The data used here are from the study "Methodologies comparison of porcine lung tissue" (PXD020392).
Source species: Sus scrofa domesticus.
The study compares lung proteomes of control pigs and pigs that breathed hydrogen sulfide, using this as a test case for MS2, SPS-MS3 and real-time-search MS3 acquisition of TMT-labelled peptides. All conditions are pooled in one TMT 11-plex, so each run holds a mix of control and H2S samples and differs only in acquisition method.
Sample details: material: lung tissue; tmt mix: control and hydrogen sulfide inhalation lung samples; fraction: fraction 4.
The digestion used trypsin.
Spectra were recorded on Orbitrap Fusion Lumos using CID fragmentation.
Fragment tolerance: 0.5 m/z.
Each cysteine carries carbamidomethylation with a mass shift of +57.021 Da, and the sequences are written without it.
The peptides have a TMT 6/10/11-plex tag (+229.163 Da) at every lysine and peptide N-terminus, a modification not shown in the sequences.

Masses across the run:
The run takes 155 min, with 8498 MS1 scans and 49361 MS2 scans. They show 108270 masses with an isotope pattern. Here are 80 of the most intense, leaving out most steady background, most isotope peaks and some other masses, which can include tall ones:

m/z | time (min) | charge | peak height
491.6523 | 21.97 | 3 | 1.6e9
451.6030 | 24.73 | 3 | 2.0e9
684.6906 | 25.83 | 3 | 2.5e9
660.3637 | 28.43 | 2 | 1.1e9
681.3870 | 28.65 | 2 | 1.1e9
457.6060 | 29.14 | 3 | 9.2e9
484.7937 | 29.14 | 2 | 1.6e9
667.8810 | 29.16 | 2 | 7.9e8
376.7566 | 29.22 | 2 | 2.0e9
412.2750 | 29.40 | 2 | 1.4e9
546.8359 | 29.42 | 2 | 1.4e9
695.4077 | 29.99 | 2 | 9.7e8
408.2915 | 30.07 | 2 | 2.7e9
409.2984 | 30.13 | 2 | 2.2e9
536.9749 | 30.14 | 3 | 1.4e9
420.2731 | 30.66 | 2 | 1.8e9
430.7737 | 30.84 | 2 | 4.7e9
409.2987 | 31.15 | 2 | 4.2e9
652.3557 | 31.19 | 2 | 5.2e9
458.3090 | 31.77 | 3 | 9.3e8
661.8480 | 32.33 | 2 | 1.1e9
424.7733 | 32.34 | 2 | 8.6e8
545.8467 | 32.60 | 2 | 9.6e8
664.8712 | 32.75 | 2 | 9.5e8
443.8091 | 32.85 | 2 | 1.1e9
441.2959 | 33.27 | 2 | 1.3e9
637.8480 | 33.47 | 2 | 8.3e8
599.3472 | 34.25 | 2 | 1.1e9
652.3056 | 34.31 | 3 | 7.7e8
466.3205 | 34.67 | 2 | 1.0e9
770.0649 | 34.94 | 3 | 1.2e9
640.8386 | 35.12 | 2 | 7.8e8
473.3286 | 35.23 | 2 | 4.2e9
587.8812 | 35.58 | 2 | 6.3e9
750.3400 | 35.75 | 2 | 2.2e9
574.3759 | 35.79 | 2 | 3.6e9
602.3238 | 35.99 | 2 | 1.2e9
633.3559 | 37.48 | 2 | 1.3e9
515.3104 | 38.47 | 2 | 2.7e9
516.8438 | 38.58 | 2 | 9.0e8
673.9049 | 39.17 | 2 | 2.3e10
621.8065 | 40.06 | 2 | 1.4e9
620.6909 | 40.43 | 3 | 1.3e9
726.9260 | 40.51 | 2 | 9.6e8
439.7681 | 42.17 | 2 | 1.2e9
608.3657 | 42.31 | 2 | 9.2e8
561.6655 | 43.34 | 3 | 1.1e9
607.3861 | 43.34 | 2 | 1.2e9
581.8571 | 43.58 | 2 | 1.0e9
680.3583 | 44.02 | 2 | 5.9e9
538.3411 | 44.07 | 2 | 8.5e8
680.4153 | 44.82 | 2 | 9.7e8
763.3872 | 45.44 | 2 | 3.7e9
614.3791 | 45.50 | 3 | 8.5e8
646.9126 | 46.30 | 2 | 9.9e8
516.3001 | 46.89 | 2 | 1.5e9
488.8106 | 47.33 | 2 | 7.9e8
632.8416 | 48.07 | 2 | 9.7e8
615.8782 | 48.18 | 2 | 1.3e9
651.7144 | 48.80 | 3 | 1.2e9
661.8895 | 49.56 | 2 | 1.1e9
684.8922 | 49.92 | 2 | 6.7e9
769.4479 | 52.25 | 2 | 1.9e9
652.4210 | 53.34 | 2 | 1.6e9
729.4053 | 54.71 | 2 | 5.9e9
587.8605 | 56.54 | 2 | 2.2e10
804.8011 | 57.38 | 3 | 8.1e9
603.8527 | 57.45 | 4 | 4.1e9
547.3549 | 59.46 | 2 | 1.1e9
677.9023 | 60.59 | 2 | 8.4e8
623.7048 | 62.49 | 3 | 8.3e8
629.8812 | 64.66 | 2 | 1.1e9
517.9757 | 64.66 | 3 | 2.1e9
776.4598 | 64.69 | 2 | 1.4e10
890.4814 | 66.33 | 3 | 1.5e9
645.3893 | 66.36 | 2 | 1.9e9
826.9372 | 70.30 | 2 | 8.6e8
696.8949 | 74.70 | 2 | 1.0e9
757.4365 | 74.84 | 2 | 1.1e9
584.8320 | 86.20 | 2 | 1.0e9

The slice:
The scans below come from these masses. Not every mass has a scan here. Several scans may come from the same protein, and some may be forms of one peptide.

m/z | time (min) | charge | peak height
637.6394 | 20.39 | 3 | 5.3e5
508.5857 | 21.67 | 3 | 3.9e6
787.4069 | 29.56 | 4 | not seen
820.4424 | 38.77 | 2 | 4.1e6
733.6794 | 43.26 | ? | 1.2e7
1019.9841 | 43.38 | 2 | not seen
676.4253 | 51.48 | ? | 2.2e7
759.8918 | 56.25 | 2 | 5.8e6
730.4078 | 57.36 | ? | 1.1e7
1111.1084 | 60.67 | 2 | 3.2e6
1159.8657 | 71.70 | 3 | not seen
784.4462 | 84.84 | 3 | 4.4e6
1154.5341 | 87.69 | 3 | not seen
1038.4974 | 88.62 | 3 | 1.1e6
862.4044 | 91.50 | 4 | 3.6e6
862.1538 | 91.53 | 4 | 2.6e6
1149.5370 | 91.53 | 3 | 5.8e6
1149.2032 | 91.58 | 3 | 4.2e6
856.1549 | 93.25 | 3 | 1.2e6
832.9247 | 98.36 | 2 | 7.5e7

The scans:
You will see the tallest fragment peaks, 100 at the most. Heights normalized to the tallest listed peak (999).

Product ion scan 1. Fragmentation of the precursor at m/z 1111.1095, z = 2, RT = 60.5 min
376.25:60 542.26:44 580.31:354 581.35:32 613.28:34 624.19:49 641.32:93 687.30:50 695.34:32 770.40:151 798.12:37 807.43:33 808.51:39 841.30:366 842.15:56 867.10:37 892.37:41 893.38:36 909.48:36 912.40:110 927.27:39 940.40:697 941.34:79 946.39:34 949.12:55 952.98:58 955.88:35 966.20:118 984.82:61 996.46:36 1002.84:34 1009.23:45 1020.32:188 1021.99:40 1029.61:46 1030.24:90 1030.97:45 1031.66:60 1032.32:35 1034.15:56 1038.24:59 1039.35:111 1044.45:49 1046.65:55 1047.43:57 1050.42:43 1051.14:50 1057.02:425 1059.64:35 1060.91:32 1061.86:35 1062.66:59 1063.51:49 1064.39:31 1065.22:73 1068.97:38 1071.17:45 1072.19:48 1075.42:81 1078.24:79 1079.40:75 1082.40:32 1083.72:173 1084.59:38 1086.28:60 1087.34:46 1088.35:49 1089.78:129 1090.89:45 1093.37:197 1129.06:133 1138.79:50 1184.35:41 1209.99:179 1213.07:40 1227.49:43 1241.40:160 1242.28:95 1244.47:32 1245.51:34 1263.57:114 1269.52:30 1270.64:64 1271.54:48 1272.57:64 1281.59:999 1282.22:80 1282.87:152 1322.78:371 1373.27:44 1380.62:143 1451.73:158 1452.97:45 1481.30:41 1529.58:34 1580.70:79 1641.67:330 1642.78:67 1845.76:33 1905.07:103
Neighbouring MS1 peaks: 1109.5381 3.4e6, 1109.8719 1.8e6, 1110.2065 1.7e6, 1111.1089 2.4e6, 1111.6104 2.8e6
Top candidate: SPQVEAVPTSSTLDGFK - almost certain
From: Podocan (PODN, A0A8D1Y9A2)
Identified fragments: 376.25 [y1], 580.31 [y3], 695.34 [y4], 808.51 [y5], 909.48 [y6], 996.46 [y7], 1083.72 [y8], 1281.59 [y10], 1380.62 [y11], 1451.73 [y12], 1580.70 [y13], 1905.07 [y16], 952.98 [y16^2+], 641.32 [b4], 770.40 [b5], 841.30 [b6], 940.40 [b7], 1641.67 [b14], 1845.76 [b16], 892.37 [y6-NH3], 1263.57 [y10-H2O], 624.19 [b4-NH3], 1020.32 [b8-NH3], 613.28 [a4], 912.40 [a7], 581.35 [y3 isotope], 842.15 [b6 isotope], 941.34 [b7 isotope], 1084.59 [y8 isotope], 1642.78 [b14 isotope]

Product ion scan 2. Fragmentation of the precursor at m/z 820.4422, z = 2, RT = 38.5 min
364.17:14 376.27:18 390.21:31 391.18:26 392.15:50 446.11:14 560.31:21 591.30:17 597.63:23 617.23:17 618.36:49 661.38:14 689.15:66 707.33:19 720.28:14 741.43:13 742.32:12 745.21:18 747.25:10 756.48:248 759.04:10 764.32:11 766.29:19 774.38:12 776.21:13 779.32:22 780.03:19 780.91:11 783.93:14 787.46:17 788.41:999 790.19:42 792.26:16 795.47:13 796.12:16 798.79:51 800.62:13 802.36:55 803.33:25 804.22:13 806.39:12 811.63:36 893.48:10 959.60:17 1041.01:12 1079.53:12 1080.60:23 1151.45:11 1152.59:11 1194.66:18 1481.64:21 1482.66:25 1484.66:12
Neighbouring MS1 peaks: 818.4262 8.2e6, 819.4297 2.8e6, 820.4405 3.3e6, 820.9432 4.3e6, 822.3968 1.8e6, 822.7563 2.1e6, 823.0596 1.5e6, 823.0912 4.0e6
Top candidate: M(+15.99)EIQEM(+15.99)QLK - about even or M(+15.99)ELQEM(+15.99)QLK - about even
These differ only by I and L, which have the same mass.
From: Tropomyosin alpha-4 chain (A0A481CYG3), if the peptide is right
Identified fragments (top candidate): 811.63 [p-H2O^2+]

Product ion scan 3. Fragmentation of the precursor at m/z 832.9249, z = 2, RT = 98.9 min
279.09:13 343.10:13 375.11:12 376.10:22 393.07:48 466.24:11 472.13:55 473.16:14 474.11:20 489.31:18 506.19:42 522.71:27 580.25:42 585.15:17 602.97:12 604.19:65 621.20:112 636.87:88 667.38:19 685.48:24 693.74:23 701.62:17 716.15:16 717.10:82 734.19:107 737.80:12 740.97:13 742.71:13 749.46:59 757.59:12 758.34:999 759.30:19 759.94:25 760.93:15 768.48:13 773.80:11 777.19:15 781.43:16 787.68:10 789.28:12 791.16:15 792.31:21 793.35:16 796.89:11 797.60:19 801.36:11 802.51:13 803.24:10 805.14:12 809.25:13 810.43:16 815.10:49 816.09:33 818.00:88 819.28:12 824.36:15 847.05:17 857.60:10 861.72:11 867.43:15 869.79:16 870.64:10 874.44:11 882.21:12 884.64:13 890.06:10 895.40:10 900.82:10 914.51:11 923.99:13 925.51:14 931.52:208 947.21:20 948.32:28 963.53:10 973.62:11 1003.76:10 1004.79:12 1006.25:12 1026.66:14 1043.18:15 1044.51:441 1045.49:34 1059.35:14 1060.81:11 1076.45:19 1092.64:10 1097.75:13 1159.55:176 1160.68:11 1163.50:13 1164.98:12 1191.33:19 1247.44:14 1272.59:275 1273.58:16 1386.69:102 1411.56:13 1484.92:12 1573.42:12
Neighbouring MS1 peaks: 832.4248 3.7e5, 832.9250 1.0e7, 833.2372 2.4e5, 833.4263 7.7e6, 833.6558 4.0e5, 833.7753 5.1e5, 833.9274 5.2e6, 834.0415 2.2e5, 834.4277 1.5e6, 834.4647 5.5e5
Top candidate: MLDQTLLDLNEM - almost certain
From: a variant or close relative of Tropomyosin alpha-4 chain (A0A481CYG3)
Identified fragments: 393.07 [y3], 506.19 [y4], 621.20 [y5], 734.19 [y6], 948.32 [y8], 931.52 [b6], 1044.51 [b7], 1159.55 [b8], 1272.59 [b9], 1386.69 [b10], 376.10 [y3-NH3], 604.19 [y5-NH3], 717.10 [y6-NH3 or b4], 1045.49 [b7 isotope], 1160.68 [b8 isotope], 1273.58 [b9 isotope]

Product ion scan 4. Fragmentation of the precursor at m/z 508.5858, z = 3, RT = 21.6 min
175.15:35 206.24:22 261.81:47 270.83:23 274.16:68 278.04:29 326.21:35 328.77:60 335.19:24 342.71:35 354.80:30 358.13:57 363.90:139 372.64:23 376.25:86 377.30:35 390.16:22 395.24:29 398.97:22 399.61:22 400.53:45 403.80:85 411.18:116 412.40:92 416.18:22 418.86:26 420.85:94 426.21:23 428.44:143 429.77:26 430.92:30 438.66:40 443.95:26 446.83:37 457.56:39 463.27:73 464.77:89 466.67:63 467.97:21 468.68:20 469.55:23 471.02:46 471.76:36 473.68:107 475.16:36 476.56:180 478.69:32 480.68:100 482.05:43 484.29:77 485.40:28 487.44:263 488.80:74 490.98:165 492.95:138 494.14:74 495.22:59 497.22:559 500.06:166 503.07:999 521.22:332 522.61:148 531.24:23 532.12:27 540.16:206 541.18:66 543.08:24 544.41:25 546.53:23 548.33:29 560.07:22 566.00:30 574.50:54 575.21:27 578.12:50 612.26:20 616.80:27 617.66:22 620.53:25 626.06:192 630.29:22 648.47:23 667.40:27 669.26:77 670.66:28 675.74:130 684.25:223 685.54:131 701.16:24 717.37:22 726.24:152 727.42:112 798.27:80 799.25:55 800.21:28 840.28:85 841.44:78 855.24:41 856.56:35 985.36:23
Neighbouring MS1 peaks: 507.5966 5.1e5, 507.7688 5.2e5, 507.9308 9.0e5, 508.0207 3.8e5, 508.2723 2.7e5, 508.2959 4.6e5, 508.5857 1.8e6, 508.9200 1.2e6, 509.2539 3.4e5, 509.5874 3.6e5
Top candidate: QYYNGEEHVR - almost certain
From: Ig-like domain-containing protein (A0A4X1UJF0)
Identified fragments: 274.16 [y2], 411.18 [y3], 540.16 [y4], 669.26 [y5], 726.24 [y6], 363.90 [y6^2+], 840.28 [y7], 420.85 [y7^2+], 358.13 [b1], 521.22 [b2], 684.25 [b3], 798.27 [b4], 855.24 [b5], 428.44 [b5^2+], 626.06 [b8^2+], 675.74 [b9^2+], 541.18 [y4 isotope]

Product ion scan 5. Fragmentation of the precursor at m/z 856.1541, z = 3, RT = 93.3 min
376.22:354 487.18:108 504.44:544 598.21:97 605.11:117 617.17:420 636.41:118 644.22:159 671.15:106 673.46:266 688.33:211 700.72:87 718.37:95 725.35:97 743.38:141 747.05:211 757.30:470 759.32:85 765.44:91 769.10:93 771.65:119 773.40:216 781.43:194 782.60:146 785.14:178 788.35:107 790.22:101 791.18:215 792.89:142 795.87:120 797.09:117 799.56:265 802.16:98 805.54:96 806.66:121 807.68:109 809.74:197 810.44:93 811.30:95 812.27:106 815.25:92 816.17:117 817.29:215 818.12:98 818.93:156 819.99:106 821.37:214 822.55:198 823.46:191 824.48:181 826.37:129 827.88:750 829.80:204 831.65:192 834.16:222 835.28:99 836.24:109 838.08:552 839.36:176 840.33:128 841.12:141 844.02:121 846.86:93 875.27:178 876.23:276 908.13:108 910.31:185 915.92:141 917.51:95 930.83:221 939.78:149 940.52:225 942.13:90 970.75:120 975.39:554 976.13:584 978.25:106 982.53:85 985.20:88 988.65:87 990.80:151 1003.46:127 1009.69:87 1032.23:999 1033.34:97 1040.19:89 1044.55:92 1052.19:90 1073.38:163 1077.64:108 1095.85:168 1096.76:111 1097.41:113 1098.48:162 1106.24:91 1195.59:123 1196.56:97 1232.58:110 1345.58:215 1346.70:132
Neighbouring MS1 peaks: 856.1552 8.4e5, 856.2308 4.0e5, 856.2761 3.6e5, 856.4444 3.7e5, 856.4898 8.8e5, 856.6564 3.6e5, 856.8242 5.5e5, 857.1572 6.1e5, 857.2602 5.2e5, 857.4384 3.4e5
Top candidate: TIVN(+0.98)YSPNLIFSGIEAIQK - highly likely
From: Integrin alpha-1 (A0A8D0W0S7)
Identified fragments: 376.22 [y1], 504.44 [y2], 688.33 [y4], 817.29 [y5], 829.80 [y13^2+], 821.37 [b5], 1232.58 [b9], 1345.58 [b10], 673.46 [b10^2+], 747.05 [b11^2+], 818.93 [b13^2+], 975.39 [b16^2+], 1032.23 [b17^2+], 617.17 [y3 or b9^2+], 781.43 [y12^2+ or b12-H2O^2+], 818.12 [y5 isotope], 1346.70 [b10 isotope]

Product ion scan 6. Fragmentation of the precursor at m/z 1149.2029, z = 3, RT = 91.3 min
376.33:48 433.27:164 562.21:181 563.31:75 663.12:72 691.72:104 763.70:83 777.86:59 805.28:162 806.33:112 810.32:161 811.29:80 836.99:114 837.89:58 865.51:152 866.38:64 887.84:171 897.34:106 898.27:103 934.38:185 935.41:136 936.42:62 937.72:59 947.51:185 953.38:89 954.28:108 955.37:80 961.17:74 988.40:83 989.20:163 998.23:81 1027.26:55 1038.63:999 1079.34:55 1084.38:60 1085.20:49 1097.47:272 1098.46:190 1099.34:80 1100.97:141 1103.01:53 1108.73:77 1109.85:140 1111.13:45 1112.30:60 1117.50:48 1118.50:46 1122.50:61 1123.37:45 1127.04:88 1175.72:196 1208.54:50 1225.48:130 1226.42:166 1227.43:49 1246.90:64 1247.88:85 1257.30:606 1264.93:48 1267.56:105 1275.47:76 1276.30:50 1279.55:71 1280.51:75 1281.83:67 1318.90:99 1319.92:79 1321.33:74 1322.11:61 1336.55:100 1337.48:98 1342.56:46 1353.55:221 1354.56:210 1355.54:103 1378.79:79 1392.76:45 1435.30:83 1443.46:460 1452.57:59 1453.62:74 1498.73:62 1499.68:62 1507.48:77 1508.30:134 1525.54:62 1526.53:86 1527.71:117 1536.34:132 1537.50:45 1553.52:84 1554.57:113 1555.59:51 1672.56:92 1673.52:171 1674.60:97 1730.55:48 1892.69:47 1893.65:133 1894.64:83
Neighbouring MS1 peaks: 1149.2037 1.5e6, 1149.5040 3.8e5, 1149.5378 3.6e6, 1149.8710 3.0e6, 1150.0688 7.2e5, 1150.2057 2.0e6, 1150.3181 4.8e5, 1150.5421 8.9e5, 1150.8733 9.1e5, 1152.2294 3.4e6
Top candidate: NSMTFSGPVEDMFGYTVQQYENEEGK - almost certain
From: Integrin alpha-1 (A0A8D0W0S7)
Identified fragments: 376.33 [y1], 433.27 [y2], 805.28 [y5], 934.38 [y6], 1097.47 [y7], 1225.48 [y8], 1353.55 [y9], 1452.57 [y10], 887.84 [y13^2+], 961.17 [y14^2+], 1084.38 [y16^2+], 1275.47 [y20^2+], 1318.90 [y21^2+], 1508.30 [y24^2+], 663.12 [b4], 810.32 [b5], 897.34 [b6], 954.28 [b7], 1279.55 [b10], 1525.54 [b12], 1672.56 [b13], 836.99 [b13^2+], 865.51 [b14^2+], 1892.69 [b15], 1111.13 [b18^2+], 1208.54 [y8-NH3], 1336.55 [y9-NH3], 988.40 [b16-H2O^2+], 1122.50 [a9], 562.21 [b3 or y3], 811.29 [b5 isotope], 935.41 [y6 isotope], 955.37 [b7 isotope], 1098.46 [y7 isotope], 1337.48 [y9-NH3 isotope], 1354.56 [y9 isotope]

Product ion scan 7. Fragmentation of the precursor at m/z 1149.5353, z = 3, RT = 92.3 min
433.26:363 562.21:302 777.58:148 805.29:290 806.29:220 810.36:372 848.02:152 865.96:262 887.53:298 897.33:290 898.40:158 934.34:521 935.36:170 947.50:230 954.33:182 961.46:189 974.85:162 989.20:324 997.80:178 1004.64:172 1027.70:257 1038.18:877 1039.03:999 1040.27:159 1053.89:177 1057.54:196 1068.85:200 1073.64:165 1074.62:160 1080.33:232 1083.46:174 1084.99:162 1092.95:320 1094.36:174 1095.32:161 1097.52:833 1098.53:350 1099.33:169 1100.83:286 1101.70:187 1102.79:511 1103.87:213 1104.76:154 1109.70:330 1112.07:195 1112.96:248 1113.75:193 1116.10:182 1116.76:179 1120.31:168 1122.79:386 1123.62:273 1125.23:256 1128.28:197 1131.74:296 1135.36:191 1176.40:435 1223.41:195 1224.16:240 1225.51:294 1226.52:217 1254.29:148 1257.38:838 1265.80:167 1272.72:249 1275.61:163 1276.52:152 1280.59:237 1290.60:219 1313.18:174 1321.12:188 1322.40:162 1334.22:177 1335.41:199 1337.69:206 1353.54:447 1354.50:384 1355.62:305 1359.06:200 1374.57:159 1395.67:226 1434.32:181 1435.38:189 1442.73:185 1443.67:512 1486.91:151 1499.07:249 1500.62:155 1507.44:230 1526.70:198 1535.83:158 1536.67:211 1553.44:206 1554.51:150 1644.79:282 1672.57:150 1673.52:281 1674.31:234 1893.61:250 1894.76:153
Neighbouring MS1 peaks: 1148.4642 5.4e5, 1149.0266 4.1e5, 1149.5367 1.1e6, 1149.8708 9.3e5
Top candidate: N(+0.98)SMTFSGPVEDMFGYTVQQYENEEGK - about even or NSMTFSGPVEDMFGYTVQQYENEEGK with an M+1 precursor - less likely
A deamidated peptide is hard to tell from a heavier isotope of the unmodified one.
From: Integrin alpha-1 (A0A8D0W0S7), if the peptide is right
Identified fragments (top candidate): 433.26 [y2], 562.21 [y3], 805.29 [y5], 934.34 [y6], 1097.52 [y7], 1225.51 [y8], 1353.54 [y9], 887.53 [y13^2+], 1442.73 [y23^2+], 1280.59 [b10], 1395.67 [b11], 1526.70 [b12], 865.96 [b14^2+], 947.50 [b15^2+], 997.80 [b16^2+], 1257.38 [b20^2+], 935.36 [y6 isotope], 1098.53 [y7 isotope], 1226.52 [y8 isotope], 1354.50 [y9 isotope]

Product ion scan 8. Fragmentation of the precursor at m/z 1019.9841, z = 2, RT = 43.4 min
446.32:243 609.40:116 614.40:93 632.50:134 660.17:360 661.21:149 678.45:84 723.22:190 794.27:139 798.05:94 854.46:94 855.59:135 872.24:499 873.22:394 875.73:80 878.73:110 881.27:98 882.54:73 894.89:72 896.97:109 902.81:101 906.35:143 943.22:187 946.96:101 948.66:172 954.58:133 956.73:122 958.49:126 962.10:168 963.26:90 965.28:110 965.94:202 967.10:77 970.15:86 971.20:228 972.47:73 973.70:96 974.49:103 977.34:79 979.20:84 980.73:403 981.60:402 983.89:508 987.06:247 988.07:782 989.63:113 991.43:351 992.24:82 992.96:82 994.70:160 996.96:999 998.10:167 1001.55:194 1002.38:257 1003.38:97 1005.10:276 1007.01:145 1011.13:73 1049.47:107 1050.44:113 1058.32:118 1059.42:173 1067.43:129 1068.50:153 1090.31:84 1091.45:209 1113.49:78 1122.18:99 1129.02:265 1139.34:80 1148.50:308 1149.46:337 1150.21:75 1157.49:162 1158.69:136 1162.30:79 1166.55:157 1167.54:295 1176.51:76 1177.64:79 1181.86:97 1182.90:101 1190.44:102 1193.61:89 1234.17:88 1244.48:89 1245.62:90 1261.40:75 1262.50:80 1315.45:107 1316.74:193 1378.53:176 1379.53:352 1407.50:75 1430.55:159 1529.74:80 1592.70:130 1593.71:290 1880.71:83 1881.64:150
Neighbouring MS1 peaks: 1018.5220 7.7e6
Top candidate: unknown

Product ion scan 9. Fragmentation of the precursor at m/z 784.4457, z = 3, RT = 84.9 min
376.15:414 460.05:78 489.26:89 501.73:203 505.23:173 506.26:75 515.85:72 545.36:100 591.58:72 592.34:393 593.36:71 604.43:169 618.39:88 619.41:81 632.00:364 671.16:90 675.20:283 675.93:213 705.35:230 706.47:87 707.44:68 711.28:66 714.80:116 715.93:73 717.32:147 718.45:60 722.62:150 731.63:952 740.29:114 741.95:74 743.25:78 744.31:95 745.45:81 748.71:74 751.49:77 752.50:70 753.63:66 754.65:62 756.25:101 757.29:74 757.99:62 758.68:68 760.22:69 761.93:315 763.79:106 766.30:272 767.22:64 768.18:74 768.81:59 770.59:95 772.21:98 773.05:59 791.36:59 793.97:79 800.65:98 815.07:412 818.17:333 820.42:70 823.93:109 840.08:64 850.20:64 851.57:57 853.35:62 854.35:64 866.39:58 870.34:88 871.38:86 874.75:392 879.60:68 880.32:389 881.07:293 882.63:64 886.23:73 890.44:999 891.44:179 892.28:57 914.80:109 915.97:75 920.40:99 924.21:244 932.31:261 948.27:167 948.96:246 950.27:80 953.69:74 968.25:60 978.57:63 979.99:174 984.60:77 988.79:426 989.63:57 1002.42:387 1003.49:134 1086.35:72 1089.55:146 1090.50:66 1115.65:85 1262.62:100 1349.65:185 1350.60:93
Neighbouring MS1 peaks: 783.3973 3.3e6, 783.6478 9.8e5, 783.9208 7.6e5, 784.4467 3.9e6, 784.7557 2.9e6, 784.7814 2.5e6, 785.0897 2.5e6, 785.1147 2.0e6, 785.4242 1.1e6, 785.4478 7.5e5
Top candidate: FLATEVPQFSPSLISEK - almost certain
From: Metal transporter (CNNM4, A0A8D1QWH8)
Identified fragments: 376.15 [y1], 505.23 [y2], 592.34 [y3], 705.35 [y4], 1002.42 [y7], 501.73 [y7^2+], 1089.55 [y8], 545.36 [y8^2+], 731.63 [y11^2+], 791.36 [b5], 890.44 [b6], 1115.65 [b8], 1262.62 [b9], 632.00 [b9^2+], 1349.65 [b10], 675.20 [b10^2+], 823.93 [b13^2+], 880.32 [b14^2+], 924.21 [b15^2+], 988.79 [b16^2+], 984.60 [y7-H2O], 714.80 [b11-H2O^2+], 815.07 [b13-H2O^2+], 506.26 [y2 isotope], 593.36 [y3 isotope], 706.47 [y4 isotope], 891.44 [b6 isotope], 1003.49 [y7 isotope], 1090.50 [y8 isotope], 1350.60 [b10 isotope]

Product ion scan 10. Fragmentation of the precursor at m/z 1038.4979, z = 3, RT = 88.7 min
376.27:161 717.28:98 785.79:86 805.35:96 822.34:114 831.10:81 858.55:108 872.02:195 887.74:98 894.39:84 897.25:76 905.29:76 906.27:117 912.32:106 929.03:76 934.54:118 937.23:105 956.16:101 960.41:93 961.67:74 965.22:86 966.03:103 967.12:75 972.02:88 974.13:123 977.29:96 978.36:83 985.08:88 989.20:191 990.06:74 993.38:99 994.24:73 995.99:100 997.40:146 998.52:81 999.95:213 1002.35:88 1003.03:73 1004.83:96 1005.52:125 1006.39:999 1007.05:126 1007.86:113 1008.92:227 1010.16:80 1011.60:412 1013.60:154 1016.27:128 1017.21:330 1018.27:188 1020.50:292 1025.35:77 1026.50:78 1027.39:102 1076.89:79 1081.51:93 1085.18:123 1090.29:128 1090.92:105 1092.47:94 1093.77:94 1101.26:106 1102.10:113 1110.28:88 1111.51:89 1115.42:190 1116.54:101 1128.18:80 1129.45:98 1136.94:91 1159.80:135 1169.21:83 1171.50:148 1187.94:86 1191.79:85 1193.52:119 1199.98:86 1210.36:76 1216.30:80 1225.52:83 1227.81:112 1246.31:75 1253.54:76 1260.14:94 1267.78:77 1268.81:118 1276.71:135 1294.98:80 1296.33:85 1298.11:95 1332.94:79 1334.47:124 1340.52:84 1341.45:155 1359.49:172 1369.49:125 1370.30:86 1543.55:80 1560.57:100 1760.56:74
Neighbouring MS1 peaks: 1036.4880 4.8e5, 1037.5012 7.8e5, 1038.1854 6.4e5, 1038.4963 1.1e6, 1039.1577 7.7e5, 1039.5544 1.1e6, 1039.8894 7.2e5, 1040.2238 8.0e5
Relative to scan 6, this peptide measures about 332.11 Da lighter. Shared peaks include that scan's y1, y5, y6, y8 and y13^2+. Moved by the same mass: scan 6's b12 to 1193.52 (b9 here), b13 to 1340.52 (b10 here), b15 to 1560.57 (b12 here).
Top candidate: TFSGPVEDMFGYTVQQYENEEGK - highly likely
From: Integrin alpha-1 (A0A8D0W0S7)
Identified fragments: 376.27 [y1], 805.35 [y5], 934.54 [y6], 1225.52 [y8], 887.74 [y13^2+], 1026.50 [y15^2+], 1193.52 [b9], 1340.52 [b10], 1560.57 [b12], 1008.92 [b16^2+], 1276.71 [b20^2+], 1341.45 [b21^2+], 1267.78 [b20-H2O^2+]

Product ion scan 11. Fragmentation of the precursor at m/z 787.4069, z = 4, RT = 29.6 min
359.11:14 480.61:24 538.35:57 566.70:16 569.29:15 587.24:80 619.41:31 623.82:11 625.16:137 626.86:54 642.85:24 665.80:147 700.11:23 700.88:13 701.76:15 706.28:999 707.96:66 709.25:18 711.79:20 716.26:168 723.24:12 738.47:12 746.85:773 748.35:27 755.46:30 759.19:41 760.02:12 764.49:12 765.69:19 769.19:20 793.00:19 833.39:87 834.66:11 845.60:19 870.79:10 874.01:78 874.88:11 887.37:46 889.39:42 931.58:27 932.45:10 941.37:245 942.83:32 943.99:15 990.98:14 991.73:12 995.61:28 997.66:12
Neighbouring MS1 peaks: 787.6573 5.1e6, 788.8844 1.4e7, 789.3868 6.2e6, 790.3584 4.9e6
Top candidate: no peptide assigned

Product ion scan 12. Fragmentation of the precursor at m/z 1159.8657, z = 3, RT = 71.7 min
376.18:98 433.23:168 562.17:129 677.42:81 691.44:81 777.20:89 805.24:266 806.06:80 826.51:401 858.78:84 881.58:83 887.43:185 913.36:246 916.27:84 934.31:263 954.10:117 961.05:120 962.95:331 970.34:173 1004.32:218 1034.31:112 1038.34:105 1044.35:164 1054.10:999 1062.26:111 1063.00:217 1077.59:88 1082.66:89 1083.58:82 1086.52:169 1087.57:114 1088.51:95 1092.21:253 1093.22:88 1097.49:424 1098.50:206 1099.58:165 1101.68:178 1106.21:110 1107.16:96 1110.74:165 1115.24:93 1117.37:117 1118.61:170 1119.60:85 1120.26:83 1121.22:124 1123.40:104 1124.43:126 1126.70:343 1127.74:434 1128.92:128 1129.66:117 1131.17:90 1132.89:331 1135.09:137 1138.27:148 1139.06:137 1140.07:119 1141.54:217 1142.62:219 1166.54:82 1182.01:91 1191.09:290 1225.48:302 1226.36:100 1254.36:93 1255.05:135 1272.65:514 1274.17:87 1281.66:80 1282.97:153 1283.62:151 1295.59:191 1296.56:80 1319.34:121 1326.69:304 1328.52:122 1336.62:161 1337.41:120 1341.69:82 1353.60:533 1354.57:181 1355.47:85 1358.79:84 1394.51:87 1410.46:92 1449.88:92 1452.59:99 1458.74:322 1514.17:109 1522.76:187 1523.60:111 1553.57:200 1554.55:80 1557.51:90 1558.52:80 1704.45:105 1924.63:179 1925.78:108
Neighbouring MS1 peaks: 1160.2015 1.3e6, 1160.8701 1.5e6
Compared with scan 6, this peptide measures about 31.99 Da heavier. The peaks in common include scan 6's y5, y6, y7, y8, y9, y10, y13^2+ and y14^2+. Shifted by that mass, divided by the ion's charge: scan 6's b12 to 1557.51, b14^2+ to 881.58, b15 to 1924.63, b18^2+ to 1126.70.
Top candidate: NSM(+15.99)TFSGPVEDM(+15.99)FGYTVQQYENEEGK - almost certain
From: Integrin alpha-1 (A0A8D0W0S7)
Identified fragments: 376.18 [y1], 433.23 [y2], 562.17 [y3], 691.44 [y4], 805.24 [y5], 934.31 [y6], 1097.49 [y7], 1225.48 [y8], 1353.60 [y9], 677.42 [y9^2+], 1452.59 [y10], 1553.57 [y11], 887.43 [y13^2+], 961.05 [y14^2+], 1034.31 [y15^2+], 1092.21 [y16^2+], 1255.05 [y19^2+], 1282.97 [y20^2+], 1326.69 [y21^2+], 826.51 [b5], 913.36 [b6], 970.34 [b7], 1166.54 [b9], 1295.59 [b10], 1410.46 [b11], 1557.51 [b12], 881.58 [b14^2+], 1924.63 [b15], 962.95 [b15^2+], 1063.00 [b17^2+], 1126.70 [b18^2+], 1191.09 [b19^2+], 1272.65 [b20^2+], 1458.74 [b23^2+], 954.10 [b15-H2O^2+], 1054.10 [b17-H2O^2+], 806.06 [y5 isotope], 1098.50 [y7 isotope], 1226.36 [y8 isotope], 1296.56 [b10 isotope], 1354.57 [y9 isotope], 1554.55 [y11 isotope], 1558.52 [b12 isotope], 1925.78 [b15 isotope]

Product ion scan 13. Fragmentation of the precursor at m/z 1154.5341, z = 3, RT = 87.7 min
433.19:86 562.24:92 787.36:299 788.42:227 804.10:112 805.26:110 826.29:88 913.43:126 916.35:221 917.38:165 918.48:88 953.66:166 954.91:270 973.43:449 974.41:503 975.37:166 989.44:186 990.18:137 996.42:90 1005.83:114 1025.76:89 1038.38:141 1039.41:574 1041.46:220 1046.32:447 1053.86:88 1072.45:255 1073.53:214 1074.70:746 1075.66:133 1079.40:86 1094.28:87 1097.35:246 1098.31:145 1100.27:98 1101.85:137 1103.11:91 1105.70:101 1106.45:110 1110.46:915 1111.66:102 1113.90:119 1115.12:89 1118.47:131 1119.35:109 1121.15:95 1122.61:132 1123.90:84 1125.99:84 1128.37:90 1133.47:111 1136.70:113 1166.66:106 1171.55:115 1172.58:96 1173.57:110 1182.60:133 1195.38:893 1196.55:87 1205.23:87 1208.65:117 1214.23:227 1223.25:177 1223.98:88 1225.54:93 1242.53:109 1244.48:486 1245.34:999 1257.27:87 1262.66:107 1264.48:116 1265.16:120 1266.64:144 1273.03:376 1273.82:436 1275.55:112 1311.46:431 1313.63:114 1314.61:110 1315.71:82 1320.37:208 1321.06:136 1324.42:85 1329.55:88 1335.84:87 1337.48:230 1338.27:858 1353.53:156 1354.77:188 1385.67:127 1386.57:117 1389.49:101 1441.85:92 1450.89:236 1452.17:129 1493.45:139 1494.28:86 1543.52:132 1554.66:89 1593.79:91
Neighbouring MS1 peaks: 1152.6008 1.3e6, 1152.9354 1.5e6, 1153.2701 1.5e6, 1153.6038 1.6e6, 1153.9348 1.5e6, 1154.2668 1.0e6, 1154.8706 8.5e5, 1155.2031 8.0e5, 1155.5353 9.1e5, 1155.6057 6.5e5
Against scan 12, the neutral mass is about 15.99 Da lighter. The peaks in common include scan 12's b5, b6, b9, y2, y3, y7, y8 and y9. Shifted by that mass, divided by the ion's charge: scan 12's b15^2+ to 954.91, b20^2+ to 1264.48, b23^2+ to 1450.89.
Top candidate: NSM(+15.99)TFSGPVEDMFGYTVQQYENEEGK - highly likely
From: Integrin alpha-1 (A0A8D0W0S7)
Identified fragments: 433.19 [y2], 562.24 [y3], 1097.35 [y7], 1225.54 [y8], 1353.53 [y9], 826.29 [b5], 913.43 [b6], 1166.66 [b9], 954.91 [b15^2+], 1264.48 [b20^2+], 1450.89 [b23^2+], 1046.32 [b17-H2O^2+], 1098.31 [y7 isotope]

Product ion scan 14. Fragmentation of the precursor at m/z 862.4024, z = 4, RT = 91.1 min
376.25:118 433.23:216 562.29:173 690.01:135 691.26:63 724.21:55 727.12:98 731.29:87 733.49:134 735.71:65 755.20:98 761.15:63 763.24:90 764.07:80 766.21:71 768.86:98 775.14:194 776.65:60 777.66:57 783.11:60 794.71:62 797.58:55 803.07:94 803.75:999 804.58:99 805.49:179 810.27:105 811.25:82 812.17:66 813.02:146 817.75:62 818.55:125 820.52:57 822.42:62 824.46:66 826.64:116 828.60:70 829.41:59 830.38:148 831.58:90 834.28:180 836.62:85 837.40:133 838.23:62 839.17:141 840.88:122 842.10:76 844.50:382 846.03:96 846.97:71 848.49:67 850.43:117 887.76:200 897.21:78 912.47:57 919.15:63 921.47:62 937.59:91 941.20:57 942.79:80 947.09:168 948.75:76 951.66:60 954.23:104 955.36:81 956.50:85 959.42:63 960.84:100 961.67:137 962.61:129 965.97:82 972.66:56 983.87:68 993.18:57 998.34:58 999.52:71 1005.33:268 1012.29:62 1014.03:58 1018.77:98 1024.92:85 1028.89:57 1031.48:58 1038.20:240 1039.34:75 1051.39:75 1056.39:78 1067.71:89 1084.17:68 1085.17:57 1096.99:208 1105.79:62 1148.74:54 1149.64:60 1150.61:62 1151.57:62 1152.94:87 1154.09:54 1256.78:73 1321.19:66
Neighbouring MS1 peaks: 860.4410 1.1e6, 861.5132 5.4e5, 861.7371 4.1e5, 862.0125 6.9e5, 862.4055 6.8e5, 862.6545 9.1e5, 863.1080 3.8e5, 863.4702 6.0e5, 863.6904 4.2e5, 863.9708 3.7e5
Top candidate: NSMTFSGPVEDMFGYTVQQYENEEGK with an M+1 precursor - more likely than not or N(+0.98)SMTFSGPVEDMFGYTVQQYENEEGK - less likely
A deamidated peptide is hard to tell from a heavier isotope of the unmodified one.
From: Integrin alpha-1 (A0A8D0W0S7)
Identified fragments (top candidate): 376.25 [y1], 433.23 [y2], 805.49 [y5], 960.84 [y14^2+], 1084.17 [y16^2+], 810.27 [b5], 1051.39 [b8], 1150.61 [b9], 947.09 [b15^2+], 1321.19 [b21^2+], 1038.20 [b17-H2O^2+], 562.29 [y3 or b3]

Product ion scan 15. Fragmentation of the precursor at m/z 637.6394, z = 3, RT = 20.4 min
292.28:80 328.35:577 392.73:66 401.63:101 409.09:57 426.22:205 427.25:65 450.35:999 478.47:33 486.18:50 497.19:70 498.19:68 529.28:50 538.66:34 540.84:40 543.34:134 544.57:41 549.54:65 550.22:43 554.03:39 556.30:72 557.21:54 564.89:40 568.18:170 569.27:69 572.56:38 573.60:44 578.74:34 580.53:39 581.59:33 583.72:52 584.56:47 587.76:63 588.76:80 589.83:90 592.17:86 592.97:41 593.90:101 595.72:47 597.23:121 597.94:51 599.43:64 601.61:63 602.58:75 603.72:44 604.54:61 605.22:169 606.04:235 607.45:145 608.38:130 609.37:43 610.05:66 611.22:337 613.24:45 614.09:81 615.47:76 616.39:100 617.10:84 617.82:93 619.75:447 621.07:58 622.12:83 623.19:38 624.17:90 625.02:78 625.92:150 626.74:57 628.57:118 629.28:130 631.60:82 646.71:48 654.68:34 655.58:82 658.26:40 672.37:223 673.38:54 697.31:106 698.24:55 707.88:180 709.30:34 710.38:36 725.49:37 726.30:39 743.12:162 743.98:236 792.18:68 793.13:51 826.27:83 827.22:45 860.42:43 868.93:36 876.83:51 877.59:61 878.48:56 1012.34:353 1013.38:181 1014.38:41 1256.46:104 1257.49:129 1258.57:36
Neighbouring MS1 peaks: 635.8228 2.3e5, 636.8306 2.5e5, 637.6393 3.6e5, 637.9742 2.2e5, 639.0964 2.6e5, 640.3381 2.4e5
Top candidate: RGPDEDGEEEAAPGPR - almost certain
From: Protein tweety homolog (A0A4X1TMB8)
Identified fragments: 426.22 [y4], 497.19 [y5], 568.18 [y6], 697.31 [y7], 826.27 [y8], 1012.34 [y10], 1256.46 [y12], 628.57 [y12^2+], 328.35 [b4^2+], 450.35 [b6^2+], 543.34 [b8^2+], 672.37 [b10^2+], 707.88 [b11^2+], 743.12 [b12^2+], 868.93 [b15^2+], 550.22 [y6-H2O], 619.75 [y12-H2O^2+], 631.60 [p-H2O^3+], 427.25 [y4 isotope], 569.27 [y6 isotope], 698.24 [y7 isotope], 827.22 [y8 isotope], 1013.38 [y10 isotope]

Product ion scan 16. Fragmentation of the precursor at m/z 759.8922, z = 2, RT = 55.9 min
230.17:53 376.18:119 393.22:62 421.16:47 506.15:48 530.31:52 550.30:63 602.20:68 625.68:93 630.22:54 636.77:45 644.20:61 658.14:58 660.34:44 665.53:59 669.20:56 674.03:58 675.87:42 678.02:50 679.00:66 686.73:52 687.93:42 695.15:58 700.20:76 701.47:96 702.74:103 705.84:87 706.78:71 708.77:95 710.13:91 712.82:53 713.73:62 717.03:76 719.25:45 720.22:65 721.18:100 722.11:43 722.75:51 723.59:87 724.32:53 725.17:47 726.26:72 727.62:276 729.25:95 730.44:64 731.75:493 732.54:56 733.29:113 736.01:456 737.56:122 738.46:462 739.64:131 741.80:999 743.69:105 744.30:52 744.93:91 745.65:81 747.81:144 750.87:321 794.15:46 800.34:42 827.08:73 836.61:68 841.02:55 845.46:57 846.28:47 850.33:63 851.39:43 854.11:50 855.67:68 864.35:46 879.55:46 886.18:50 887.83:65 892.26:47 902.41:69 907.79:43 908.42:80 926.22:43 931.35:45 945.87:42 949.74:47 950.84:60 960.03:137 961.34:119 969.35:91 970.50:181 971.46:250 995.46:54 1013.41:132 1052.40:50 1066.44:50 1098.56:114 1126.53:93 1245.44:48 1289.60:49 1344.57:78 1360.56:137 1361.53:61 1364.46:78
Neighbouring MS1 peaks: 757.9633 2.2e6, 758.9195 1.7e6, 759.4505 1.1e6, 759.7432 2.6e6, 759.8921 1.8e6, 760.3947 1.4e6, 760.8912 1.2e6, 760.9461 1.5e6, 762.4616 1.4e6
Top candidate: YLYNGEEFVR - highly likely
From: a variant or close relative of Ig-like domain-containing protein (A0A4X1UJF0)
Identified fragments: 421.16 [y3], 550.30 [y4], 736.01 [y6], 850.33 [y7], 1013.41 [y8], 1126.53 [y9], 393.22 [b1], 506.15 [b2], 669.20 [b3], 969.35 [b6], 1098.56 [b7], 1245.44 [b8], 1344.57 [b9], 719.25 [y6-NH3], 995.46 [y8-H2O], 750.87 [p-H2O^2+], 851.39 [y7 isotope]

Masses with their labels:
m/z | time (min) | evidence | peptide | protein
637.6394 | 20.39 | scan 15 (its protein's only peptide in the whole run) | RGPDEDGEEEAAPGPR | Protein tweety homolog (A0A4X1TMB8) (rests on one peptide)
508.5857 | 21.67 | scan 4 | QYYNGEEHVR | Ig-like domain-containing protein (A0A4X1UJF0)
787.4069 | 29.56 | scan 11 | not assigned | -
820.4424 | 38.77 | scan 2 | M(+15.99)EIQEM(+15.99)QLK (only a guess) | Tropomyosin alpha-4 chain (A0A481CYG3), if the peptide is right
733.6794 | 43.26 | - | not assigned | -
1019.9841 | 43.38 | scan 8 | not assigned | -
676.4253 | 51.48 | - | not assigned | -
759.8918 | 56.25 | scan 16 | YLYNGEEFVR | a variant or close relative of Ig-like domain-containing protein (A0A4X1UJF0)
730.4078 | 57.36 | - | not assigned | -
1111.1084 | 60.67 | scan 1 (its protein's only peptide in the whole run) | SPQVEAVPTSSTLDGFK | PODN (rests on one peptide)
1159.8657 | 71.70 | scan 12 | NSM(+15.99)TFSGPVEDM(+15.99)FGYTVQQYENEEGK | Integrin alpha-1 (A0A8D0W0S7)
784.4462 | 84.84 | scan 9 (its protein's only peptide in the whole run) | FLATEVPQFSPSLISEK | CNNM4 (rests on one peptide)
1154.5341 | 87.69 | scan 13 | NSM(+15.99)TFSGPVEDMFGYTVQQYENEEGK | Integrin alpha-1 (A0A8D0W0S7)
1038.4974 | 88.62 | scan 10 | TFSGPVEDMFGYTVQQYENEEGK | Integrin alpha-1 (A0A8D0W0S7)
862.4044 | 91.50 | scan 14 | NSMTFSGPVEDMFGYTVQQYENEEGK with an M+1 precursor (uncertain) | Integrin alpha-1 (A0A8D0W0S7)
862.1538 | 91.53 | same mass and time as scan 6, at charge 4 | NSMTFSGPVEDMFGYTVQQYENEEGK | Integrin alpha-1 (A0A8D0W0S7)
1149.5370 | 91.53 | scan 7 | N(+0.98)SMTFSGPVEDMFGYTVQQYENEEGK (only a guess) | Integrin alpha-1 (A0A8D0W0S7), if the peptide is right
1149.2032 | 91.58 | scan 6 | NSMTFSGPVEDMFGYTVQQYENEEGK | Integrin alpha-1 (A0A8D0W0S7)
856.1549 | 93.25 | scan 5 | TIVN(+0.98)YSPNLIFSGIEAIQK | Integrin alpha-1 (A0A8D0W0S7)
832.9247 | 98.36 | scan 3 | MLDQTLLDLNEM | a variant or close relative of Tropomyosin alpha-4 chain (A0A481CYG3)

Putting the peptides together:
- Scans 4 and 16: 2 peptides of Ig-like domain-containing protein (A0A4X1UJF0) or of its close relatives.
- Scans 5, 6, 10, 12, 13 and 14: 3 peptides of Integrin alpha-1 (A0A8D0W0S7). These scans cover residues 35-60 and 864-882 of its 1185 residues. Scan 7 may belong here too.